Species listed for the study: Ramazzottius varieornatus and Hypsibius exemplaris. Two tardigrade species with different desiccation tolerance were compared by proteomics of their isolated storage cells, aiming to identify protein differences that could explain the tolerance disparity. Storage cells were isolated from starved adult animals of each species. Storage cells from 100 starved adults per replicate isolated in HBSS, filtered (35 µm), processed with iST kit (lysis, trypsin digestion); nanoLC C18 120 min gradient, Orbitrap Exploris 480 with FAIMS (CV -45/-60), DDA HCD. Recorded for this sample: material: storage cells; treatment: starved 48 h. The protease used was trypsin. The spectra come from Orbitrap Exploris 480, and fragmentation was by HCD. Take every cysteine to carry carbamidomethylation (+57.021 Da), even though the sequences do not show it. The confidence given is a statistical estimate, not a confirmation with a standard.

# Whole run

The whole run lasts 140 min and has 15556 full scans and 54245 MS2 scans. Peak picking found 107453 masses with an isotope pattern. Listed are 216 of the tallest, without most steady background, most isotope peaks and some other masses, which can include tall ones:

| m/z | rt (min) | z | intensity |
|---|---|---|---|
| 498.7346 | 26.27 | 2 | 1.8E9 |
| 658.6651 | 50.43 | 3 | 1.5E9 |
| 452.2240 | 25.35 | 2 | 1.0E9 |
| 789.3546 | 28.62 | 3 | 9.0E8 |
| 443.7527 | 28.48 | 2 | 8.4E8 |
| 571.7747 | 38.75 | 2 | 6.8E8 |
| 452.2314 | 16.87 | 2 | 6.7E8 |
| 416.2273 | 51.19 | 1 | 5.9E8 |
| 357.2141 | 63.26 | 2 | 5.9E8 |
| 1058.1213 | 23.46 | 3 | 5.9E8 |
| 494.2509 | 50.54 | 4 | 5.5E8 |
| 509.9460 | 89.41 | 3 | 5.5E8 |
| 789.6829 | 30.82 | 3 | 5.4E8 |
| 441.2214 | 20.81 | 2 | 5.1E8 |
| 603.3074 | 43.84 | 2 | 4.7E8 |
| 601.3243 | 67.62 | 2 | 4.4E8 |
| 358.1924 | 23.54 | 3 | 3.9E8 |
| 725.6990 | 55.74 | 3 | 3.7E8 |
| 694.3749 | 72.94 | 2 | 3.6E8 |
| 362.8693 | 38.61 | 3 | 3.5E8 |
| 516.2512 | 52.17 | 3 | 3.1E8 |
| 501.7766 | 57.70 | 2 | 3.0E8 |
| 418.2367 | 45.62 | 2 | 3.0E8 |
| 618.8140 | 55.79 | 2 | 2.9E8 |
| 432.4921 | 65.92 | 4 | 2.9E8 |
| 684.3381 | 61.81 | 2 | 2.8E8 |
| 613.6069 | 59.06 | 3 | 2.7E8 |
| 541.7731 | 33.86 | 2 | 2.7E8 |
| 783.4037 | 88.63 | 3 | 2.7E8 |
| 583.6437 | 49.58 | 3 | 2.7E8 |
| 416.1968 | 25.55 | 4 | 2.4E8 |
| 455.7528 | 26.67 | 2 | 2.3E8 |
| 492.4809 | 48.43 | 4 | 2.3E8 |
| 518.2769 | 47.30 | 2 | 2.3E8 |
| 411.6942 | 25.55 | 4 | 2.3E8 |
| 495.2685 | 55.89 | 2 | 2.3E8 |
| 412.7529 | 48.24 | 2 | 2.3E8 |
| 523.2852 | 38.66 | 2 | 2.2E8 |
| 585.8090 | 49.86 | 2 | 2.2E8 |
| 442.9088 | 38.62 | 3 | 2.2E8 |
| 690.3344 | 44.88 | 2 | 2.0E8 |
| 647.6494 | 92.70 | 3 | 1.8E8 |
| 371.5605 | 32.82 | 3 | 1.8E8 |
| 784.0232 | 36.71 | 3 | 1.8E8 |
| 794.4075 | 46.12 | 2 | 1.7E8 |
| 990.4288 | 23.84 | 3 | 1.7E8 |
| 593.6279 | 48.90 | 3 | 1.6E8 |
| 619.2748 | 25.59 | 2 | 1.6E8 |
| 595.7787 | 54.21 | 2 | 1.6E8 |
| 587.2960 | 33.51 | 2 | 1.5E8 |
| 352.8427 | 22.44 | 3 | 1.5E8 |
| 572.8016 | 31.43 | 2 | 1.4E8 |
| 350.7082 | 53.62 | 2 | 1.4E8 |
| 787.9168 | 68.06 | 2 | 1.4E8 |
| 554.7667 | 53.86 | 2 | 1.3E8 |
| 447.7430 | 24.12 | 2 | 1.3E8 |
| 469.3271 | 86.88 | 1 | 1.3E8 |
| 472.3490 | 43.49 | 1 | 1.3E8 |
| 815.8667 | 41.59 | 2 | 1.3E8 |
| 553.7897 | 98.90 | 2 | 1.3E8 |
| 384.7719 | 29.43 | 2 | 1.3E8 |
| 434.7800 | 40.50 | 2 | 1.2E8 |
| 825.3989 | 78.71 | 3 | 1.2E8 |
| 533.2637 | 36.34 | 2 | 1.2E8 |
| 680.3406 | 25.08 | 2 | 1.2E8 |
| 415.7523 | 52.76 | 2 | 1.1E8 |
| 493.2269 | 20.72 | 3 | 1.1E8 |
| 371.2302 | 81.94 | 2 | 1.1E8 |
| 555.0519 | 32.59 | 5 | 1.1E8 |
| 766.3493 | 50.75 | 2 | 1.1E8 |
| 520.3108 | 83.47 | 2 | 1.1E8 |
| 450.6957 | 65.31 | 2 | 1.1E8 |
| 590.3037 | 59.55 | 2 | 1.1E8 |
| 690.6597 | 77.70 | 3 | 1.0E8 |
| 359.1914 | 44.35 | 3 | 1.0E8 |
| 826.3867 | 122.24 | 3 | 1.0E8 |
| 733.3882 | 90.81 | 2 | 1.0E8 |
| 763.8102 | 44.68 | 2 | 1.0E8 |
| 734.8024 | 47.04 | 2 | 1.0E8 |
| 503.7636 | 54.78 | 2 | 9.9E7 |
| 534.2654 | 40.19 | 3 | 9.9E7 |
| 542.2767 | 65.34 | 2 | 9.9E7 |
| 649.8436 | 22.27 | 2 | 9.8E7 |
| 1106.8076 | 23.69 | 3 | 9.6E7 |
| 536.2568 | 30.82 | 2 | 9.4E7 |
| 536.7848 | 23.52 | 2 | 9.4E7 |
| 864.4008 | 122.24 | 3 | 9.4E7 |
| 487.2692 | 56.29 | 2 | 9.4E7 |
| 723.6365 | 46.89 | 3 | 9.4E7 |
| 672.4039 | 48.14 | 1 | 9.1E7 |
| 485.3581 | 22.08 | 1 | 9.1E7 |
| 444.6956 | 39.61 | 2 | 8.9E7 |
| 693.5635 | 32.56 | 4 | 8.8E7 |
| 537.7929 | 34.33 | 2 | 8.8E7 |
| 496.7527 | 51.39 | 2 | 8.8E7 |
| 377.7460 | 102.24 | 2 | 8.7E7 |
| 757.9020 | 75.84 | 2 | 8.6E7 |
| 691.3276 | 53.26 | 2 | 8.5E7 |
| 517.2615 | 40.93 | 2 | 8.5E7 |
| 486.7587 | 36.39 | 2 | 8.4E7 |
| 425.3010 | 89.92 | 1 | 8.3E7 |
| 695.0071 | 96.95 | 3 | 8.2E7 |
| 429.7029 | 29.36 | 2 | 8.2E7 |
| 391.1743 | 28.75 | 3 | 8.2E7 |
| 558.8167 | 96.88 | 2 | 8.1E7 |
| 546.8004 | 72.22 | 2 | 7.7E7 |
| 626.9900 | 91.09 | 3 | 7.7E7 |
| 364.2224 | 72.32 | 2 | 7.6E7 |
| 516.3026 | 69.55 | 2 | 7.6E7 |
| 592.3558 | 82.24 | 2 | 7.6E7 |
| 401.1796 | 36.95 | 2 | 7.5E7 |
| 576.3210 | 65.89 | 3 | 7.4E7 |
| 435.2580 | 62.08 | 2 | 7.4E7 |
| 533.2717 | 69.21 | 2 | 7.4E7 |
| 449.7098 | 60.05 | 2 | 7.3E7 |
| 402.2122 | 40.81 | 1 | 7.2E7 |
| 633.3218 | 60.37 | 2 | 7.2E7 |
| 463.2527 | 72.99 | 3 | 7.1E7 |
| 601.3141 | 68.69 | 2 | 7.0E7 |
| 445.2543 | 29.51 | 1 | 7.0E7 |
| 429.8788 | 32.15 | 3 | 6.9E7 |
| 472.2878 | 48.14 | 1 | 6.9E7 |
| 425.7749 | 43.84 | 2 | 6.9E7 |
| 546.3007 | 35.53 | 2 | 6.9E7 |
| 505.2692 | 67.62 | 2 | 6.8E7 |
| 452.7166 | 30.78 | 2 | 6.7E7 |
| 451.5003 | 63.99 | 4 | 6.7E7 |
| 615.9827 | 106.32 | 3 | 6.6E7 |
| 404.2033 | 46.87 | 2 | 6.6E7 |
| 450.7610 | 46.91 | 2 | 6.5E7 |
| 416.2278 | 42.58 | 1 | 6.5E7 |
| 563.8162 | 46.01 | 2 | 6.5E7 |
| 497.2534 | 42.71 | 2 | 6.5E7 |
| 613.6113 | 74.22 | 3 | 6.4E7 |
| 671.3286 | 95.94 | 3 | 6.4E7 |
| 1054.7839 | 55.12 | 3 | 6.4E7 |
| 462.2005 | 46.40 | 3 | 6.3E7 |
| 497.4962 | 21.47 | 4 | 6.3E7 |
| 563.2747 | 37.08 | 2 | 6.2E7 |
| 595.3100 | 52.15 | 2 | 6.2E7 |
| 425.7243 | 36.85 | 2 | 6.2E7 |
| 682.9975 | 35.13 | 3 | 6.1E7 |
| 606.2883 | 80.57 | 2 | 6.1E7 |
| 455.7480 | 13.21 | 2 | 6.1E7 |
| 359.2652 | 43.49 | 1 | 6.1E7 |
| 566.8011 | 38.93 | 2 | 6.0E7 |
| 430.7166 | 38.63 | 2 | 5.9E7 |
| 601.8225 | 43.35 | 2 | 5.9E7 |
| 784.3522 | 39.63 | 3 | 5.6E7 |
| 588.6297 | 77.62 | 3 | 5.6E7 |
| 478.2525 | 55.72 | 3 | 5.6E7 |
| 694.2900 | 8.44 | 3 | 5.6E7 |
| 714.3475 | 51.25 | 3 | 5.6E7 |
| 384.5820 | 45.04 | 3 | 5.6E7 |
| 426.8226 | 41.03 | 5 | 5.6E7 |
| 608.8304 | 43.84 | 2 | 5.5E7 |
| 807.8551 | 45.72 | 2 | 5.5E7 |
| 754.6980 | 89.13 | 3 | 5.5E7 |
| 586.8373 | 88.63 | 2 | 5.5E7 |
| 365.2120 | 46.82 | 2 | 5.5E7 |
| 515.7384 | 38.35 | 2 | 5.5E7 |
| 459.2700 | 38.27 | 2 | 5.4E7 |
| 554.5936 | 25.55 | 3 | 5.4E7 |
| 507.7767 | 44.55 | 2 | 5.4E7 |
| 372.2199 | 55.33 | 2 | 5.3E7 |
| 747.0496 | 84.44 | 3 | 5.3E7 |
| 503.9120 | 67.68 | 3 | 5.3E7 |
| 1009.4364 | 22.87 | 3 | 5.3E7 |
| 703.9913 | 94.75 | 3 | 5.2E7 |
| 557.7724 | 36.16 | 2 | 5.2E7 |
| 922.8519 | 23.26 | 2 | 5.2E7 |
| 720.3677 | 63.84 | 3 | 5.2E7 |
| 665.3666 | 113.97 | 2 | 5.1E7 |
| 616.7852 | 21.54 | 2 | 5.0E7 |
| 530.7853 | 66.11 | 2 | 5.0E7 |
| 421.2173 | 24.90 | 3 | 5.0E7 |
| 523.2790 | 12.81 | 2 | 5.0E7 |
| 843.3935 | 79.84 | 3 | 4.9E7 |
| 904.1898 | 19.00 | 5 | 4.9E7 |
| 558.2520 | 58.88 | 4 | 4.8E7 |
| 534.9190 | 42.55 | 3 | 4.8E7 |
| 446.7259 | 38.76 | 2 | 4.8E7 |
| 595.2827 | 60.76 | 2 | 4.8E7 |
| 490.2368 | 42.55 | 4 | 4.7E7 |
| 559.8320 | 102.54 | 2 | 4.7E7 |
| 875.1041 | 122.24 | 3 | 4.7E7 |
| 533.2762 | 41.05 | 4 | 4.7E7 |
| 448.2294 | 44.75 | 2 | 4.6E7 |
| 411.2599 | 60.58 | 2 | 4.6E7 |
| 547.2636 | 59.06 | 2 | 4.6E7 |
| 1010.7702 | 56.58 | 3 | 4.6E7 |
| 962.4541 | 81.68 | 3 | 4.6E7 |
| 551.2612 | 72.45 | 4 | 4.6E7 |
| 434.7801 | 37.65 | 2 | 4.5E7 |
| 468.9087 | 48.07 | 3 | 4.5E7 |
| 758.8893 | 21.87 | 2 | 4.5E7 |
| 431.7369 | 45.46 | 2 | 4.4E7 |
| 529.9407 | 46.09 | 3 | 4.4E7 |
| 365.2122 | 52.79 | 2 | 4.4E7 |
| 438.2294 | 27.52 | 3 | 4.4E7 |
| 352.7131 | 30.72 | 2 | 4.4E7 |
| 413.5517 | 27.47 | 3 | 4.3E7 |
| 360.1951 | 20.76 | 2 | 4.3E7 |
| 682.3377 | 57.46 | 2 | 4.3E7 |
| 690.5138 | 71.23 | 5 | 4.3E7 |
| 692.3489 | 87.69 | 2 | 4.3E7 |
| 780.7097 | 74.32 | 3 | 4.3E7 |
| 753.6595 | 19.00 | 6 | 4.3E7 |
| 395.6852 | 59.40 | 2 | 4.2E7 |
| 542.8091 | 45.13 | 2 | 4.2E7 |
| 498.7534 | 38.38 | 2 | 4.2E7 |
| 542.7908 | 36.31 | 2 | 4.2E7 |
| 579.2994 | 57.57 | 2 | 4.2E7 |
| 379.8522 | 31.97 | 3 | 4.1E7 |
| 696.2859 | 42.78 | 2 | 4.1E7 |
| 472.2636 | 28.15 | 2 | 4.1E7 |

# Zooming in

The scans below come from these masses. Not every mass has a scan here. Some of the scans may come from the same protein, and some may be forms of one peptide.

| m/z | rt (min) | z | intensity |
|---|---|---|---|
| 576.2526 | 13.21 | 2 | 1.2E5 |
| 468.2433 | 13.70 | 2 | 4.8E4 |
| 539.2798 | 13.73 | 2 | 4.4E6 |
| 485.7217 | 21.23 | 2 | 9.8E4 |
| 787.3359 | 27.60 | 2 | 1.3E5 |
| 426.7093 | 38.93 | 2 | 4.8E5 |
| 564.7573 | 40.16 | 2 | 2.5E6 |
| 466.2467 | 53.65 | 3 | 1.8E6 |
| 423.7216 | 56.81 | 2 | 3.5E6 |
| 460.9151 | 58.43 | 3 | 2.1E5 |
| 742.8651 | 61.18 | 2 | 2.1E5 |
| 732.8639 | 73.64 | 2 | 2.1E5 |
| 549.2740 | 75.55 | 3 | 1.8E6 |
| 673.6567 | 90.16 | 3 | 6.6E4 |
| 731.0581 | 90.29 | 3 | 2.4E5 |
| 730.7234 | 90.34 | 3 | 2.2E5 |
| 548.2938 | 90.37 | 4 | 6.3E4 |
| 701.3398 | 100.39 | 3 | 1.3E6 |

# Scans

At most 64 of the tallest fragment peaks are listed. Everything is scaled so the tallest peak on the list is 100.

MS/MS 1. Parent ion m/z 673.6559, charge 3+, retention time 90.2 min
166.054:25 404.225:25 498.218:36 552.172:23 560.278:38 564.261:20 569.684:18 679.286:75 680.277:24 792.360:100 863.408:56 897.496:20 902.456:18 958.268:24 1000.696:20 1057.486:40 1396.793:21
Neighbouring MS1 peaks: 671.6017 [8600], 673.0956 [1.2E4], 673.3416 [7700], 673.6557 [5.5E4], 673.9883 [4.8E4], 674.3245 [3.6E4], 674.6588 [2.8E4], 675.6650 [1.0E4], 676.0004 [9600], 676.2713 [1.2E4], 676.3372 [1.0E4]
Marked peaks:
- y4, 404.225
- y5 +C, 564.261
- y6 +D, 679.286
- y7 +I, 792.360
- y8 +A, 863.408
- b5, 560.278
- b10, 1057.486
- internal-PDGLD, 498.218
Possible sequences:
- LAEM(ox)VPDGLDVAIDCTGAR | 90%
Source protein: Enoyl reductase (ER) domain-containing protein (RvY_06986-1, A0A1D1V0F7)

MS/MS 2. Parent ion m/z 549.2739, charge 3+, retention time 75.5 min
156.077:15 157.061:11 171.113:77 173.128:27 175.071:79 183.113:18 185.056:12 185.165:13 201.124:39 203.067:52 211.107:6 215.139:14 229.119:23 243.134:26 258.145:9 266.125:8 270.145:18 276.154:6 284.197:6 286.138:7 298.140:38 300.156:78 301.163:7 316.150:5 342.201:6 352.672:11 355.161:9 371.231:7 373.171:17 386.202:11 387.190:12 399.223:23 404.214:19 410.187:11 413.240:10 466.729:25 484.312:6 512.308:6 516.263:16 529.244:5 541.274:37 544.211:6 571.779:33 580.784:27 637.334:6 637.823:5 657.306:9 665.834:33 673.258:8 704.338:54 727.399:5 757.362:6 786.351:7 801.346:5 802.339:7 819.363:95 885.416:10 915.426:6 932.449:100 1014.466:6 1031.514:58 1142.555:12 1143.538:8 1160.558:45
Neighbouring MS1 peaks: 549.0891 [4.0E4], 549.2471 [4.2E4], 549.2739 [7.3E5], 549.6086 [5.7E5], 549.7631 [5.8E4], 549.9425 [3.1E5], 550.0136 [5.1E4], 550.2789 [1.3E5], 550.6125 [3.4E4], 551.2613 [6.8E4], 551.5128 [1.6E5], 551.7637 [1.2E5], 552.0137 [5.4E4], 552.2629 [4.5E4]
Marked peaks:
- y2 +EK, 276.154
- y3 +Q, 404.214
- y4 +H, 541.274
- y5 +Y, 704.338
- y5²⁺, 352.672
- y6 +D, 819.363
- y6²⁺, 410.187
- y7 +I, 932.449
- y7²⁺, 466.729
- y8 +V, 1031.514
- y8²⁺, 516.263
- y9 +E, 1160.558
- y9²⁺, 580.784
- y11²⁺ +GI, 665.834
- b2 +DS, 203.067
- b3 +L, 316.150
- b4 +G, 373.171
- y2-H2O, 258.145
- y3-H2O, 386.202
- y3-NH3, 387.190
- y6-H2O, 801.346
- y6-NH3, 802.339
- y7-NH3, 915.426
- y9-H2O, 1142.555
- y9-NH3, 1143.538
- y9-H2O²⁺, 571.779
- b2-H2O, 185.056
- b3-H2O, 298.140
- b4-H2O, 355.161
- a2, 175.071
- internal-LG, 171.113
- internal-SL-CO, 173.128
- internal-SL-H2O, 183.113
- internal-SL, 201.124
- internal-EV-H2O, 211.107
- internal-IE-CO, 215.139
- internal-EV, 229.119
- internal-IE, 243.134
- internal-HQ, 266.125
- internal-LGI, 284.197
- internal-GIE, 300.156
- internal-IEV, 342.201
- internal-SLGI, 371.231
- internal-GIEV, 399.223
- internal-LGIE, 413.240
- internal-IDYH, 529.244
Possible sequences:
- DSLGIEVIDYHQEK | 99%
Source protein: Enoyl reductase (ER) domain-containing protein (RvY_06986-1, A0A1D1V0F7)

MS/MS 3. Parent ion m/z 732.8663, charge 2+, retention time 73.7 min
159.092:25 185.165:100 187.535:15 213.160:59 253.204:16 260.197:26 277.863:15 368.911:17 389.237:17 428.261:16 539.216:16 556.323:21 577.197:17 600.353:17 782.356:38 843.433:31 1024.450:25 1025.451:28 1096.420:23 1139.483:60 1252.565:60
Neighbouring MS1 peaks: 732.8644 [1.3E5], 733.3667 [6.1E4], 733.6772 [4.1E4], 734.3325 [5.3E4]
Marked peaks:
- y2 +LK, 260.197
- y3 +E, 389.237
- y6 +DDY, 782.356
- y8 +NQ, 1024.450
- y9 +D, 1139.483
- y10 +L, 1252.565
- b2 +VL, 213.160
- a2, 185.165
- y8 13C, 1025.451
Possible sequences:
- VLLDNQDDYELK | 99%
Source protein: Chitin-binding type-2 domain-containing protein (RvY_06734-1, A0A1D1V894)

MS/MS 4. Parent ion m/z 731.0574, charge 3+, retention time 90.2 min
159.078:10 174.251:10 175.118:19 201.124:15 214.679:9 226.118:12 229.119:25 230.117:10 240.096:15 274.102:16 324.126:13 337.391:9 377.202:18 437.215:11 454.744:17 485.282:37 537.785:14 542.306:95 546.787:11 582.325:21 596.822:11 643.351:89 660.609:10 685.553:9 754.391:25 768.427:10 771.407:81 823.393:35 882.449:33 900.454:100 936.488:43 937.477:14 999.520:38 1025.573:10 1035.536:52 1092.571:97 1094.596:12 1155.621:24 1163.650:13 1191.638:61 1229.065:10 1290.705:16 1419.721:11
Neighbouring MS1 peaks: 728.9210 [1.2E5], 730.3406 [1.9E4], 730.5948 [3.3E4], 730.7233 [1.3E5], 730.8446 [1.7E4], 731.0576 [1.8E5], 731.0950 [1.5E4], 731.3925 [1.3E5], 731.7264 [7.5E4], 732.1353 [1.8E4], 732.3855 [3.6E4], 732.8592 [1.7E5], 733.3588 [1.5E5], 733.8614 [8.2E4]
Marked peaks:
- y1 +R, 175.118
- y4 +PNV, 485.282
- y5 +G, 542.306
- y6 +T, 643.351
- y7 +Q, 771.407
- y8 +E, 900.454
- y9 +V, 999.520
- y11 +GV, 1155.621
- b2 +TG, 159.078
- b3 +D, 274.102
- b8, 823.393
- b9 +L, 936.488
- b10 +V, 1035.536
- b11 +G, 1092.571
- b11²⁺, 546.787
- b12 +V, 1191.638
- b13 +V, 1290.705
- y7-NH3, 754.391
- y7-H2O²⁺, 377.202
- y8-H2O, 882.449
- b11-H2O²⁺, 537.785
- internal-DI-CO, 201.124
- internal-DI, 229.119
- internal-LGHE, 437.215
Possible sequences:
- TGDILGHELVGVVEQTGPNVR picked at isotope +1 | 99%
Source protein: Enoyl reductase (ER) domain-containing protein (RvY_06986-1, A0A1D1V0F7)

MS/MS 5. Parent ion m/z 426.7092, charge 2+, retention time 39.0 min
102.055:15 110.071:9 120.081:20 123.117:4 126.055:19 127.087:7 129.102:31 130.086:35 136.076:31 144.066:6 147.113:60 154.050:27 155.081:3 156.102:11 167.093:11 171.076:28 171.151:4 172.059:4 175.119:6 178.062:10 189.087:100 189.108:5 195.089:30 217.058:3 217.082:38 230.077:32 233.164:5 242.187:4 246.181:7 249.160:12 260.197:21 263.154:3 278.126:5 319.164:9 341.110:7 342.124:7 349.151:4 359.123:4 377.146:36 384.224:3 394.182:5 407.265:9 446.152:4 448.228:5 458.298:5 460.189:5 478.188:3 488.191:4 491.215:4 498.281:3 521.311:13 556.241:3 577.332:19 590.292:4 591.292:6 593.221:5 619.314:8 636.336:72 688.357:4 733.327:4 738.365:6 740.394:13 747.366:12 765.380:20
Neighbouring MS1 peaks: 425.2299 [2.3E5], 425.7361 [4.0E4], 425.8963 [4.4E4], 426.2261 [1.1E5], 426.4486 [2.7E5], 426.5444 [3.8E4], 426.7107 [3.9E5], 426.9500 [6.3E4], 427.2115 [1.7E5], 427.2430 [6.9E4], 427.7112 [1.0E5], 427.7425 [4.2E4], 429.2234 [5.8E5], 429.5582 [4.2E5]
Marked peaks:
- y1 +K, 147.113
- y2 +I, 260.197
- y3 +F, 407.265
- y4 +N, 521.311
- y5 +D, 636.336
- y6 +E, 765.380
- b2 +SE, 217.082
- b4 +DN, 446.152
- b5 +F, 593.221
- y1-H2O, 129.102
- y1-NH3, 130.086
- y2-H2O, 242.187
- y5-NH3, 619.314
- y6-H2O, 747.366
- a2, 189.087
- internal-DN, 230.077
- internal-EDN-H2O, 341.110
- internal-EDN, 359.123
- internal-DNF, 377.146
- Imm-E, 102.055
- Imm-F, 120.081
Possible sequences:
- SEDNFIK | 98%
Source protein: Enoyl reductase (ER) domain-containing protein (RvY_06986-1, A0A1D1V0F7)

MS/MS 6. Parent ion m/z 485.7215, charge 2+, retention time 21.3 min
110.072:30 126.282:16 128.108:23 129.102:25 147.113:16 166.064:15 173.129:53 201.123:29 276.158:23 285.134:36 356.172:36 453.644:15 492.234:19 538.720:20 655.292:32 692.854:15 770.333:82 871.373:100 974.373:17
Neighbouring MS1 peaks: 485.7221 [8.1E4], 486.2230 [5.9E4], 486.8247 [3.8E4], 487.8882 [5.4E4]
Marked peaks:
- y1 +K, 147.113
- y2 +E, 276.158
- y4 +SE, 492.234
- y5 +Y, 655.292
- y6 +D, 770.333
- y7 +T, 871.373
- b2 +VT, 201.123
- y1-H2O, 129.102
- a2, 173.129
Possible sequences:
- VTDYSEEK | 99%
Source protein: Nascent polypeptide-associated complex subunit alpha-like UBA domain-containing protein (RvY_12565-1, A0A1D1VP46)

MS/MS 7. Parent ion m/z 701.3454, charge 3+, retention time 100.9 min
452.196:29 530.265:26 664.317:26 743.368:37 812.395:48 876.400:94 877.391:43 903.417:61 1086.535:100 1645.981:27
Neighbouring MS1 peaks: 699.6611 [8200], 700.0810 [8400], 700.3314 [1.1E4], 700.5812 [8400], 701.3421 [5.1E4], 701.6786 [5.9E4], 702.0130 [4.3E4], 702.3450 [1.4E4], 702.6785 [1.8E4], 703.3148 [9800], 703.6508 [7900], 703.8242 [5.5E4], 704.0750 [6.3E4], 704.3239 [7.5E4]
Marked peaks:
- y6, 664.317
- y8 +PD, 876.400
- y10 +PL, 1086.535
- b5, 530.265
- b7 +VN, 743.368
- b8 +C, 903.417
Possible sequences:
- VPFADVNCLPLPDSVSDEK | 90%
Source protein: Enoyl reductase (ER) domain-containing protein (RvY_06986-1, A0A1D1V0F7)

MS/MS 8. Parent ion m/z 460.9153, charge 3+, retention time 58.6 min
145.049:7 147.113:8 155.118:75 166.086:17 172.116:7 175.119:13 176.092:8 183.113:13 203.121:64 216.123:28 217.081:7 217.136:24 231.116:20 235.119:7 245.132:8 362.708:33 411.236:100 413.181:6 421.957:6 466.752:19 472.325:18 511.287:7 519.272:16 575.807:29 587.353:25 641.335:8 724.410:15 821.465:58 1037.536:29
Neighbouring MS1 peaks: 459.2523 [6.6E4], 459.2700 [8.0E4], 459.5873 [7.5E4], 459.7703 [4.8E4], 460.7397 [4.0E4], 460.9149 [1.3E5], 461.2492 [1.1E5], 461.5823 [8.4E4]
Marked peaks:
- y1 +R, 175.119
- y4 +ALI, 472.325
- y5 +D, 587.353
- y6 +H, 724.410
- y6²⁺, 362.708
- y7 +P, 821.465
- y7²⁺, 411.236
- y9 +SE, 1037.536
- y9²⁺, 519.272
- y11²⁺ +MI, 641.335
- b2 +VM, 231.116
- y8-H2O²⁺, 466.752
- a2, 203.121
- internal-SE, 217.081
- internal-MI-CO, 217.136
- internal-PH, 235.119
- internal-MI, 245.132
Possible sequences:
- VMISEPHDALIR | 99%
Source protein: Enoyl reductase (ER) domain-containing protein (RvY_06986-1, A0A1D1V0F7)

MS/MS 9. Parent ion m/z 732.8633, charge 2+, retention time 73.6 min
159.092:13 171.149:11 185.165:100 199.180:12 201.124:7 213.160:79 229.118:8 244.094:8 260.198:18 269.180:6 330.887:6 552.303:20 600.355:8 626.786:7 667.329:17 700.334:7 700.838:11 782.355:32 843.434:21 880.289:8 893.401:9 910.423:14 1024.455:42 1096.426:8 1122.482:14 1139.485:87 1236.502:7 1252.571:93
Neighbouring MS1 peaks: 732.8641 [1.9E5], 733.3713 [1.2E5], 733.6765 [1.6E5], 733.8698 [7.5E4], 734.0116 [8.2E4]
Same precursor as scan 3 and at about the same time. Shared peaks include that scan's b2, y2, y6, y8, y9 and y10.
Marked peaks:
- y2 +LK, 260.198
- y4 +YE, 552.303
- y5 +D, 667.329
- y6 +D, 782.355
- y7 +Q, 910.423
- y8 +N, 1024.455
- y9 +D, 1139.485
- y10 +L, 1252.571
- y10²⁺, 626.786
- b2 +VL, 213.160
- a2, 185.165
- internal-LD-CO, 201.124
- internal-LD, 229.118
- internal-QD, 244.094
Possible sequences:
- VLLDNQDDYELK | 99%
Source protein: Chitin-binding type-2 domain-containing protein (RvY_06734-1, A0A1D1V894)

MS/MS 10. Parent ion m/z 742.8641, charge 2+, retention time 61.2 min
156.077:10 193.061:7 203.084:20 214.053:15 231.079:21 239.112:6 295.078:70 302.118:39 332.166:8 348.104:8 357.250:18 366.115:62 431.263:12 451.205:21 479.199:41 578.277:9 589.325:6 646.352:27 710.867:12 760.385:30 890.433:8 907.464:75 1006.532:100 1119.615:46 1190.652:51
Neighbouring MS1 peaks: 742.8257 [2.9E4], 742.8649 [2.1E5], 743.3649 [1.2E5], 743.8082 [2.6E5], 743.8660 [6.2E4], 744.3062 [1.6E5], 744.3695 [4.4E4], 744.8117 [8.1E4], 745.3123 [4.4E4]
Marked peaks:
- y4, 431.263
- y6 +SA, 589.325
- y7 +G, 646.352
- y9 +FN, 907.464
- y10 +V, 1006.532
- y11 +I, 1119.615
- y12 +A, 1190.652
- b2 +M(ox)M(ox), 295.078
- b3 +A, 366.115
- b4 +I, 479.199
- y9-NH3, 890.433
- b2-CH4SO, 231.079
- b3-CH4SO, 302.118
- b3-H2O, 348.104
- a4, 451.205
- precursor-CH4SO²⁺, 710.867
- internal-M(ox)AI, 332.166
Possible sequences:
- M(ox)M(ox)AIVFNGSAGNIK | 99%
Source protein: Enoyl reductase (ER) domain-containing protein (RvY_06986-1, A0A1D1V0F7)

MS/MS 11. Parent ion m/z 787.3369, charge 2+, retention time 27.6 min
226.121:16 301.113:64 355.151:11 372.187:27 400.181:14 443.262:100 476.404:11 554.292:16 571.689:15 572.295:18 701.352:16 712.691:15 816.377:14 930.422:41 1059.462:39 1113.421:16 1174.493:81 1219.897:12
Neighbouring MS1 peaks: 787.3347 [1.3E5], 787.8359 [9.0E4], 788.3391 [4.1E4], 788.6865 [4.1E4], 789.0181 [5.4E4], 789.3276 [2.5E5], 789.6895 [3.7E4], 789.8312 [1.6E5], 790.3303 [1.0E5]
Marked peaks:
- y4, 443.262
- y5 +E, 572.295
- y6 +E, 701.352
- y7 +D, 816.377
- y8 +N, 930.422
- y9 +E, 1059.462
- y10 +D, 1174.493
- b4, 301.113
- b5 +V, 400.181
- y5-H2O, 554.292
- a5, 372.187
- internal-PQ, 226.121
Possible sequences:
- AGGDVDENDEEPQAK | 99%
Source protein: Nascent polypeptide-associated complex subunit alpha-like UBA domain-containing protein (RvY_12565-1, A0A1D1VP46)

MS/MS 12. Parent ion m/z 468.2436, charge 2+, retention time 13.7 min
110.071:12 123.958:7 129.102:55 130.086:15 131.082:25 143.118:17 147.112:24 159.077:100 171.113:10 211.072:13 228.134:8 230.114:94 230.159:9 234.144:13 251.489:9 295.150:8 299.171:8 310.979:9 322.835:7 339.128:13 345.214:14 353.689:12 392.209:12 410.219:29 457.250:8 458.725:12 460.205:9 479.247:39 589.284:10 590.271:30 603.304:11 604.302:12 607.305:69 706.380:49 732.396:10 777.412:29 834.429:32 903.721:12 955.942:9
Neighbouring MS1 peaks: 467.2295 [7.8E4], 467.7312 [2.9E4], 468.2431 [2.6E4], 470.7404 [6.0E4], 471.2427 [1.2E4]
Marked peaks:
- y1 +K, 147.112
- y2 +S, 234.144
- y4 +SA, 392.209
- y5 +S, 479.247
- y6 +Q, 607.305
- y7 +V, 706.380
- y7²⁺, 353.689
- y8 +A, 777.412
- y9 +G, 834.429
- b2 +TG, 159.077
- b3 +A, 230.114
- y1-H2O, 129.102
- y1-NH3, 130.086
- y6-H2O, 589.284
- y6-NH3, 590.271
- y6-H2O²⁺, 295.150
- a2, 131.082
- internal-AV-CO, 143.118
- internal-AV, 171.113
- internal-VQ, 228.134
- internal-AVQ, 299.171
Possible sequences:
- TGAVQSSASK | 99%
Source protein: Chitin-binding type-2 domain-containing protein (RvY_06734-1, A0A1D1V894)

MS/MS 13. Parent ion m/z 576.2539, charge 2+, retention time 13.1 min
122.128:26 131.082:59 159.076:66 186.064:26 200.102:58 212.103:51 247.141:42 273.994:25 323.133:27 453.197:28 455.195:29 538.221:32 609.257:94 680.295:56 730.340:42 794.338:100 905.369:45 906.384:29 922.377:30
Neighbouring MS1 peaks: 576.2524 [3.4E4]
Marked peaks:
- y4, 538.221
- y5 +A, 609.257
- y6 +A, 680.295
- y7 +N, 794.338
- b2 +AS, 159.076
- y7-CH4SO, 730.340
- y8-NH3, 905.369
- b3-H2O, 212.103
- b5-NH3, 455.195
- a2, 131.082
- internal-AQ, 200.102
Possible sequences:
- ASAQNAADM(ox)EK | 99%
Source protein: Nascent polypeptide-associated complex subunit alpha-like UBA domain-containing protein (RvY_12565-1, A0A1D1VP46)

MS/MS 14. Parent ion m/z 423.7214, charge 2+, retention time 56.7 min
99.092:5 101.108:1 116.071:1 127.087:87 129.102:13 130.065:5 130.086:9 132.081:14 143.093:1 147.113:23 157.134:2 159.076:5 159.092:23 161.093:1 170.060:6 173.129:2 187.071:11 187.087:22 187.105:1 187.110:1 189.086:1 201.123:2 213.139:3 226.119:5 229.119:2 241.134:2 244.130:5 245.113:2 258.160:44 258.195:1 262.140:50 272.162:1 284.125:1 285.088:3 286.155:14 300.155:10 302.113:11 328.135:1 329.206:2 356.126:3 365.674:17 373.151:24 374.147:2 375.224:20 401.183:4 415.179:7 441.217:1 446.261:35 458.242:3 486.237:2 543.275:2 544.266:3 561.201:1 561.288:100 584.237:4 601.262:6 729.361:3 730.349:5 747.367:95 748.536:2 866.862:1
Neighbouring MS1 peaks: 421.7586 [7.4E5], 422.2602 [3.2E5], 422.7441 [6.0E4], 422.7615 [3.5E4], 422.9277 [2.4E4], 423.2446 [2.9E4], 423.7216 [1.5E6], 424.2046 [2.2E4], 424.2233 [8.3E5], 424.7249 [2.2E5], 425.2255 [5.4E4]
Marked peaks:
- y1 +K, 147.113
- y2 +D, 262.140
- y3 +L, 375.224
- y4 +A, 446.261
- y5 +D, 561.288
- y6 +W, 747.367
- b2 +VW, 286.155
- b3 +D, 401.183
- y1-H2O, 129.102
- y1-NH3, 130.086
- y2-H2O, 244.130
- y2-NH3, 245.113
- y5-H2O, 543.275
- y5-NH3, 544.266
- y6-H2O, 729.361
- y6-NH3²⁺, 365.674
- a2, 258.160
- internal-DA-CO, 159.076
- internal-DA, 187.071
- internal-LD-CO, 201.123
- internal-LD, 229.119
- internal-DAL, 300.155
- internal-WD, 302.113
- internal-WDA, 373.151
- internal-DALD, 415.179
- internal-WDAL, 486.237
- Imm-K, 101.108
- Imm-W, 159.092
Possible sequences:
- VWDALDK | 98%
Source protein: Chitin-binding type-2 domain-containing protein (RvY_06734-1, A0A1D1V894)

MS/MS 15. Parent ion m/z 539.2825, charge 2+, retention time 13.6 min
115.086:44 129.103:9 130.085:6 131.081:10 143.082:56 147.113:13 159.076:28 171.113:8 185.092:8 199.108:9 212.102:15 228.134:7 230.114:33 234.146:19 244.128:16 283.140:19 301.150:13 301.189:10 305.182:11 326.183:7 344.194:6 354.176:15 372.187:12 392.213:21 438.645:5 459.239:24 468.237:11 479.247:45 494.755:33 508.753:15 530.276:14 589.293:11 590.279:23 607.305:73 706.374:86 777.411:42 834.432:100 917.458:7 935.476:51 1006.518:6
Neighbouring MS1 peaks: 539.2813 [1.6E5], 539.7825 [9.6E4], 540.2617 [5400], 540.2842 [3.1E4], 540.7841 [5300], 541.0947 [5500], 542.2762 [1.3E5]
Relative to scan 12, the neutral mass is about 142.08 Da heavier. The two peak together, so the shorter may have broken off the longer in the ion source. Shared peaks include that scan's y1, y2, y4, y5, y6, y7, y8 and y9. Shifted by that mass: that scan's b2 to 301.150 (b4 here), b3 to 372.187 (b5 here).
Marked peaks:
- y1 +K, 147.113
- y2 +S, 234.146
- y3 +A, 305.182
- y4 +S, 392.213
- y5 +S, 479.247
- y6 +Q, 607.305
- y7 +V, 706.374
- y8 +A, 777.411
- y9 +G, 834.432
- y10 +T, 935.476
- y11 +A, 1006.518
- b2 +AA, 143.082
- b3 +T, 244.128
- b4 +G, 301.150
- b5 +A, 372.187
- y1-H2O, 129.103
- y1-NH3, 130.085
- y6-H2O, 589.293
- y6-NH3, 590.279
- y10-H2O²⁺, 459.239
- y11-H2O²⁺, 494.755
- b4-H2O, 283.140
- b5-H2O, 354.176
- a2, 115.086
- a5, 344.194
- precursor-H2O²⁺, 530.276
- internal-TG-CO, 131.081
- internal-TG, 159.076
- internal-AV, 171.113
- internal-ATG-H2O, 212.102
- internal-VQ, 228.134
- internal-ATG, 230.114
Possible sequences:
- AATGAVQSSASK | 99%
Source protein: Chitin-binding type-2 domain-containing protein (RvY_06734-1, A0A1D1V894)

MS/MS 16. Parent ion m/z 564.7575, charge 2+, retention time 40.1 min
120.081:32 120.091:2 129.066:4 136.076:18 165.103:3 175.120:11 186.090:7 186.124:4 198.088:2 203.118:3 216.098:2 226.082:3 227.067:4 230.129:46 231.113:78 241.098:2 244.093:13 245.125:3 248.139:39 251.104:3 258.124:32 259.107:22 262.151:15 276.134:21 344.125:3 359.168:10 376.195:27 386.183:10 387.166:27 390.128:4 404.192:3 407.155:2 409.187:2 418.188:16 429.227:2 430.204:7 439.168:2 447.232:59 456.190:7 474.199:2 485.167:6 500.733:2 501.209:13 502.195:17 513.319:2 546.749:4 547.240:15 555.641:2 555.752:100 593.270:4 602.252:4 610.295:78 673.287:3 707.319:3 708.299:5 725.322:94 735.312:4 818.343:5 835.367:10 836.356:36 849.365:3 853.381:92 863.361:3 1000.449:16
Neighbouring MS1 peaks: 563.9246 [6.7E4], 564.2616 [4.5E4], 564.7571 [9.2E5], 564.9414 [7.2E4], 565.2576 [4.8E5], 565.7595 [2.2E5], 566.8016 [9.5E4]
Marked peaks:
- y1 +R, 175.120
- y2 +S, 262.151
- y3 +N, 376.195
- y4 +A, 447.232
- y5 +Y, 610.295
- y6 +D, 725.322
- y7 +Q, 853.381
- y8 +F, 1000.449
- y8²⁺, 500.733
- b2 +QF, 276.134
- b3 +Q, 404.192
- y2-NH3, 245.125
- y3-NH3, 359.168
- y4-NH3, 430.204
- y5-NH3, 593.270
- y6-NH3, 708.299
- y7-H2O, 835.367
- y7-NH3, 836.356
- y7-H2O²⁺, 418.188
- b2-H2O, 258.124
- b2-NH3, 259.107
- b3-H2O, 386.183
- b3-NH3, 387.166
- b4-H2O, 501.209
- b4-NH3, 502.195
- b6-H2O, 735.312
- a2, 248.139
- precursor-H2O²⁺, 555.752
- internal-QD-CO, 216.098
- internal-QD, 244.093
- internal-QDY, 407.155
- Imm-F, 120.081
- Imm-Y, 136.076
Possible sequences:
- QFQDYANSR | 99%
Source protein: Chitin-binding type-2 domain-containing protein (RvY_06734-1, A0A1D1V894)

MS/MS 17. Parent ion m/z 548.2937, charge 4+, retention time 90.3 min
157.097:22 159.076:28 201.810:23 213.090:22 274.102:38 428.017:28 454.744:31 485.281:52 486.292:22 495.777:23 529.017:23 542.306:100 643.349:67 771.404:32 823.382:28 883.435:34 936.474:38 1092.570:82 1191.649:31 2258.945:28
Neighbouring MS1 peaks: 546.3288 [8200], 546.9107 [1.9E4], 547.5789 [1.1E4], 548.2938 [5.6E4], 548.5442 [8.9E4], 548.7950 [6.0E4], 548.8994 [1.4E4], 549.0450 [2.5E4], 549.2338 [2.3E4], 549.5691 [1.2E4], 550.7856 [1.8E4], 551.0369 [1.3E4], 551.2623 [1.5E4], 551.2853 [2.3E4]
Marked peaks:
- y4, 485.281
- y5 +G, 542.306
- y6 +T, 643.349
- y7 +Q, 771.404
- b2 +TG, 159.076
- b3 +D, 274.102
- b8, 823.382
- b9 +L, 936.474
- b11 +VG, 1092.570
- b12 +V, 1191.649
- y8-NH3, 883.435
- internal-VG, 157.097
Possible sequences:
- TGDILGHELVGVVEQTGPNVR | 99%
Source protein: Enoyl reductase (ER) domain-containing protein (RvY_06986-1, A0A1D1V0F7)

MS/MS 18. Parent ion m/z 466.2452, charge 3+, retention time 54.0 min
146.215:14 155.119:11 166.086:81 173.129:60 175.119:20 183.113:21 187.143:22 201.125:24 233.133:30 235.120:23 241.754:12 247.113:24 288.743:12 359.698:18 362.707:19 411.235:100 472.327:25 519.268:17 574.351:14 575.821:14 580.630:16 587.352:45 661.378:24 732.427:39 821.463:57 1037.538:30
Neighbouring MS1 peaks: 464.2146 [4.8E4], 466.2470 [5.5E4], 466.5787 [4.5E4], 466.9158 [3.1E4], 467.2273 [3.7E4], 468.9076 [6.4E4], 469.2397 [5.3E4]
Compared with scan 8, this peptide measures about 15.99 Da heavier. Recurring here: scan 8's y1, y4, y5, y6²⁺, y7, y7²⁺, y9 and y9²⁺. Moved by the same mass: scan 8's b2 to 247.113.
Marked peaks:
- y1 +R, 175.119
- y4 +ALI, 472.327
- y5 +D, 587.352
- y6²⁺ +H, 362.707
- y7 +P, 821.463
- y7²⁺, 411.235
- y9 +SE, 1037.538
- y9²⁺, 519.268
- y10²⁺ +I, 575.821
- b2 +VM(ox), 247.113
- b2-CH4SO, 183.113
- internal-IS-CO, 173.129
- internal-IS, 201.125
- internal-PH, 235.120
Possible sequences:
- VM(ox)ISEPHDALIR | 99%
Source protein: Enoyl reductase (ER) domain-containing protein (RvY_06986-1, A0A1D1V0F7)

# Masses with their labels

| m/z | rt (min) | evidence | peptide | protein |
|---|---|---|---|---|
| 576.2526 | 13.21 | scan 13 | ASAQNAADM(ox)EK | Nascent polypeptide-associated complex subunit alpha-like UBA domain-containing protein (A0A1D1VP46) |
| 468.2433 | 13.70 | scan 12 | TGAVQSSASK | Chitin-binding type-2 domain-containing protein (A0A1D1V894) |
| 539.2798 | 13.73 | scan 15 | AATGAVQSSASK | Chitin-binding type-2 domain-containing protein (A0A1D1V894) |
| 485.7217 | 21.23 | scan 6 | VTDYSEEK | Nascent polypeptide-associated complex subunit alpha-like UBA domain-containing protein (A0A1D1VP46) |
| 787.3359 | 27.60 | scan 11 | AGGDVDENDEEPQAK | Nascent polypeptide-associated complex subunit alpha-like UBA domain-containing protein (A0A1D1VP46) |
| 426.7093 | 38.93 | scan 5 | SEDNFIK | Enoyl reductase (ER) domain-containing protein (A0A1D1V0F7) |
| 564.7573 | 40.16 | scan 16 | QFQDYANSR | Chitin-binding type-2 domain-containing protein (A0A1D1V894) |
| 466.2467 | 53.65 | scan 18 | VM(ox)ISEPHDALIR | Enoyl reductase (ER) domain-containing protein (A0A1D1V0F7) |
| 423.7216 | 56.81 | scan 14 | VWDALDK | Chitin-binding type-2 domain-containing protein (A0A1D1V894) |
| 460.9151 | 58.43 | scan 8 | VMISEPHDALIR | Enoyl reductase (ER) domain-containing protein (A0A1D1V0F7) |
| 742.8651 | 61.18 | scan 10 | M(ox)M(ox)AIVFNGSAGNIK | Enoyl reductase (ER) domain-containing protein (A0A1D1V0F7) |
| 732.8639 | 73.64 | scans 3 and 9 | VLLDNQDDYELK | Chitin-binding type-2 domain-containing protein (A0A1D1V894) |
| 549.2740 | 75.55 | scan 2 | DSLGIEVIDYHQEK | Enoyl reductase (ER) domain-containing protein (A0A1D1V0F7) |
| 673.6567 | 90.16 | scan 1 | LAEM(ox)VPDGLDVAIDCTGAR | Enoyl reductase (ER) domain-containing protein (A0A1D1V0F7) |
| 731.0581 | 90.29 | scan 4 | TGDILGHELVGVVEQTGPNVR picked at isotope +1 | Enoyl reductase (ER) domain-containing protein (A0A1D1V0F7) |
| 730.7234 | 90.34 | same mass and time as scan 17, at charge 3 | TGDILGHELVGVVEQTGPNVR | Enoyl reductase (ER) domain-containing protein (A0A1D1V0F7) |
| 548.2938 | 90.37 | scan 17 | TGDILGHELVGVVEQTGPNVR | Enoyl reductase (ER) domain-containing protein (A0A1D1V0F7) |
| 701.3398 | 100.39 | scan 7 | VPFADVNCLPLPDSVSDEK | Enoyl reductase (ER) domain-containing protein (A0A1D1V0F7) |

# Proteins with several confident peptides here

- Scans 1, 2, 4, 5, 7, 8, 10, 17 and 18: 7 peptides of Enoyl reductase (ER) domain-containing protein (RvY_06986-1, A0A1D1V0F7). These scans cover residues 33-46, 53-64, 87-107, 176-194, 257-270, 276-294 and 403-409 of its 427 residues.
- Scans 3, 9, 12, 14, 15 and 16: 5 peptides of Chitin-binding type-2 domain-containing protein (RvY_06734-1, A0A1D1V894). These scans cover residues 25-31, 128-136 and 143-166 of its 202 residues.
- Scans 6, 11 and 13: 3 peptides of Nascent polypeptide-associated complex subunit alpha-like UBA domain-containing protein (RvY_12565-1, A0A1D1VP46). These scans cover residues 22-36 and 40-58 of its 152 residues.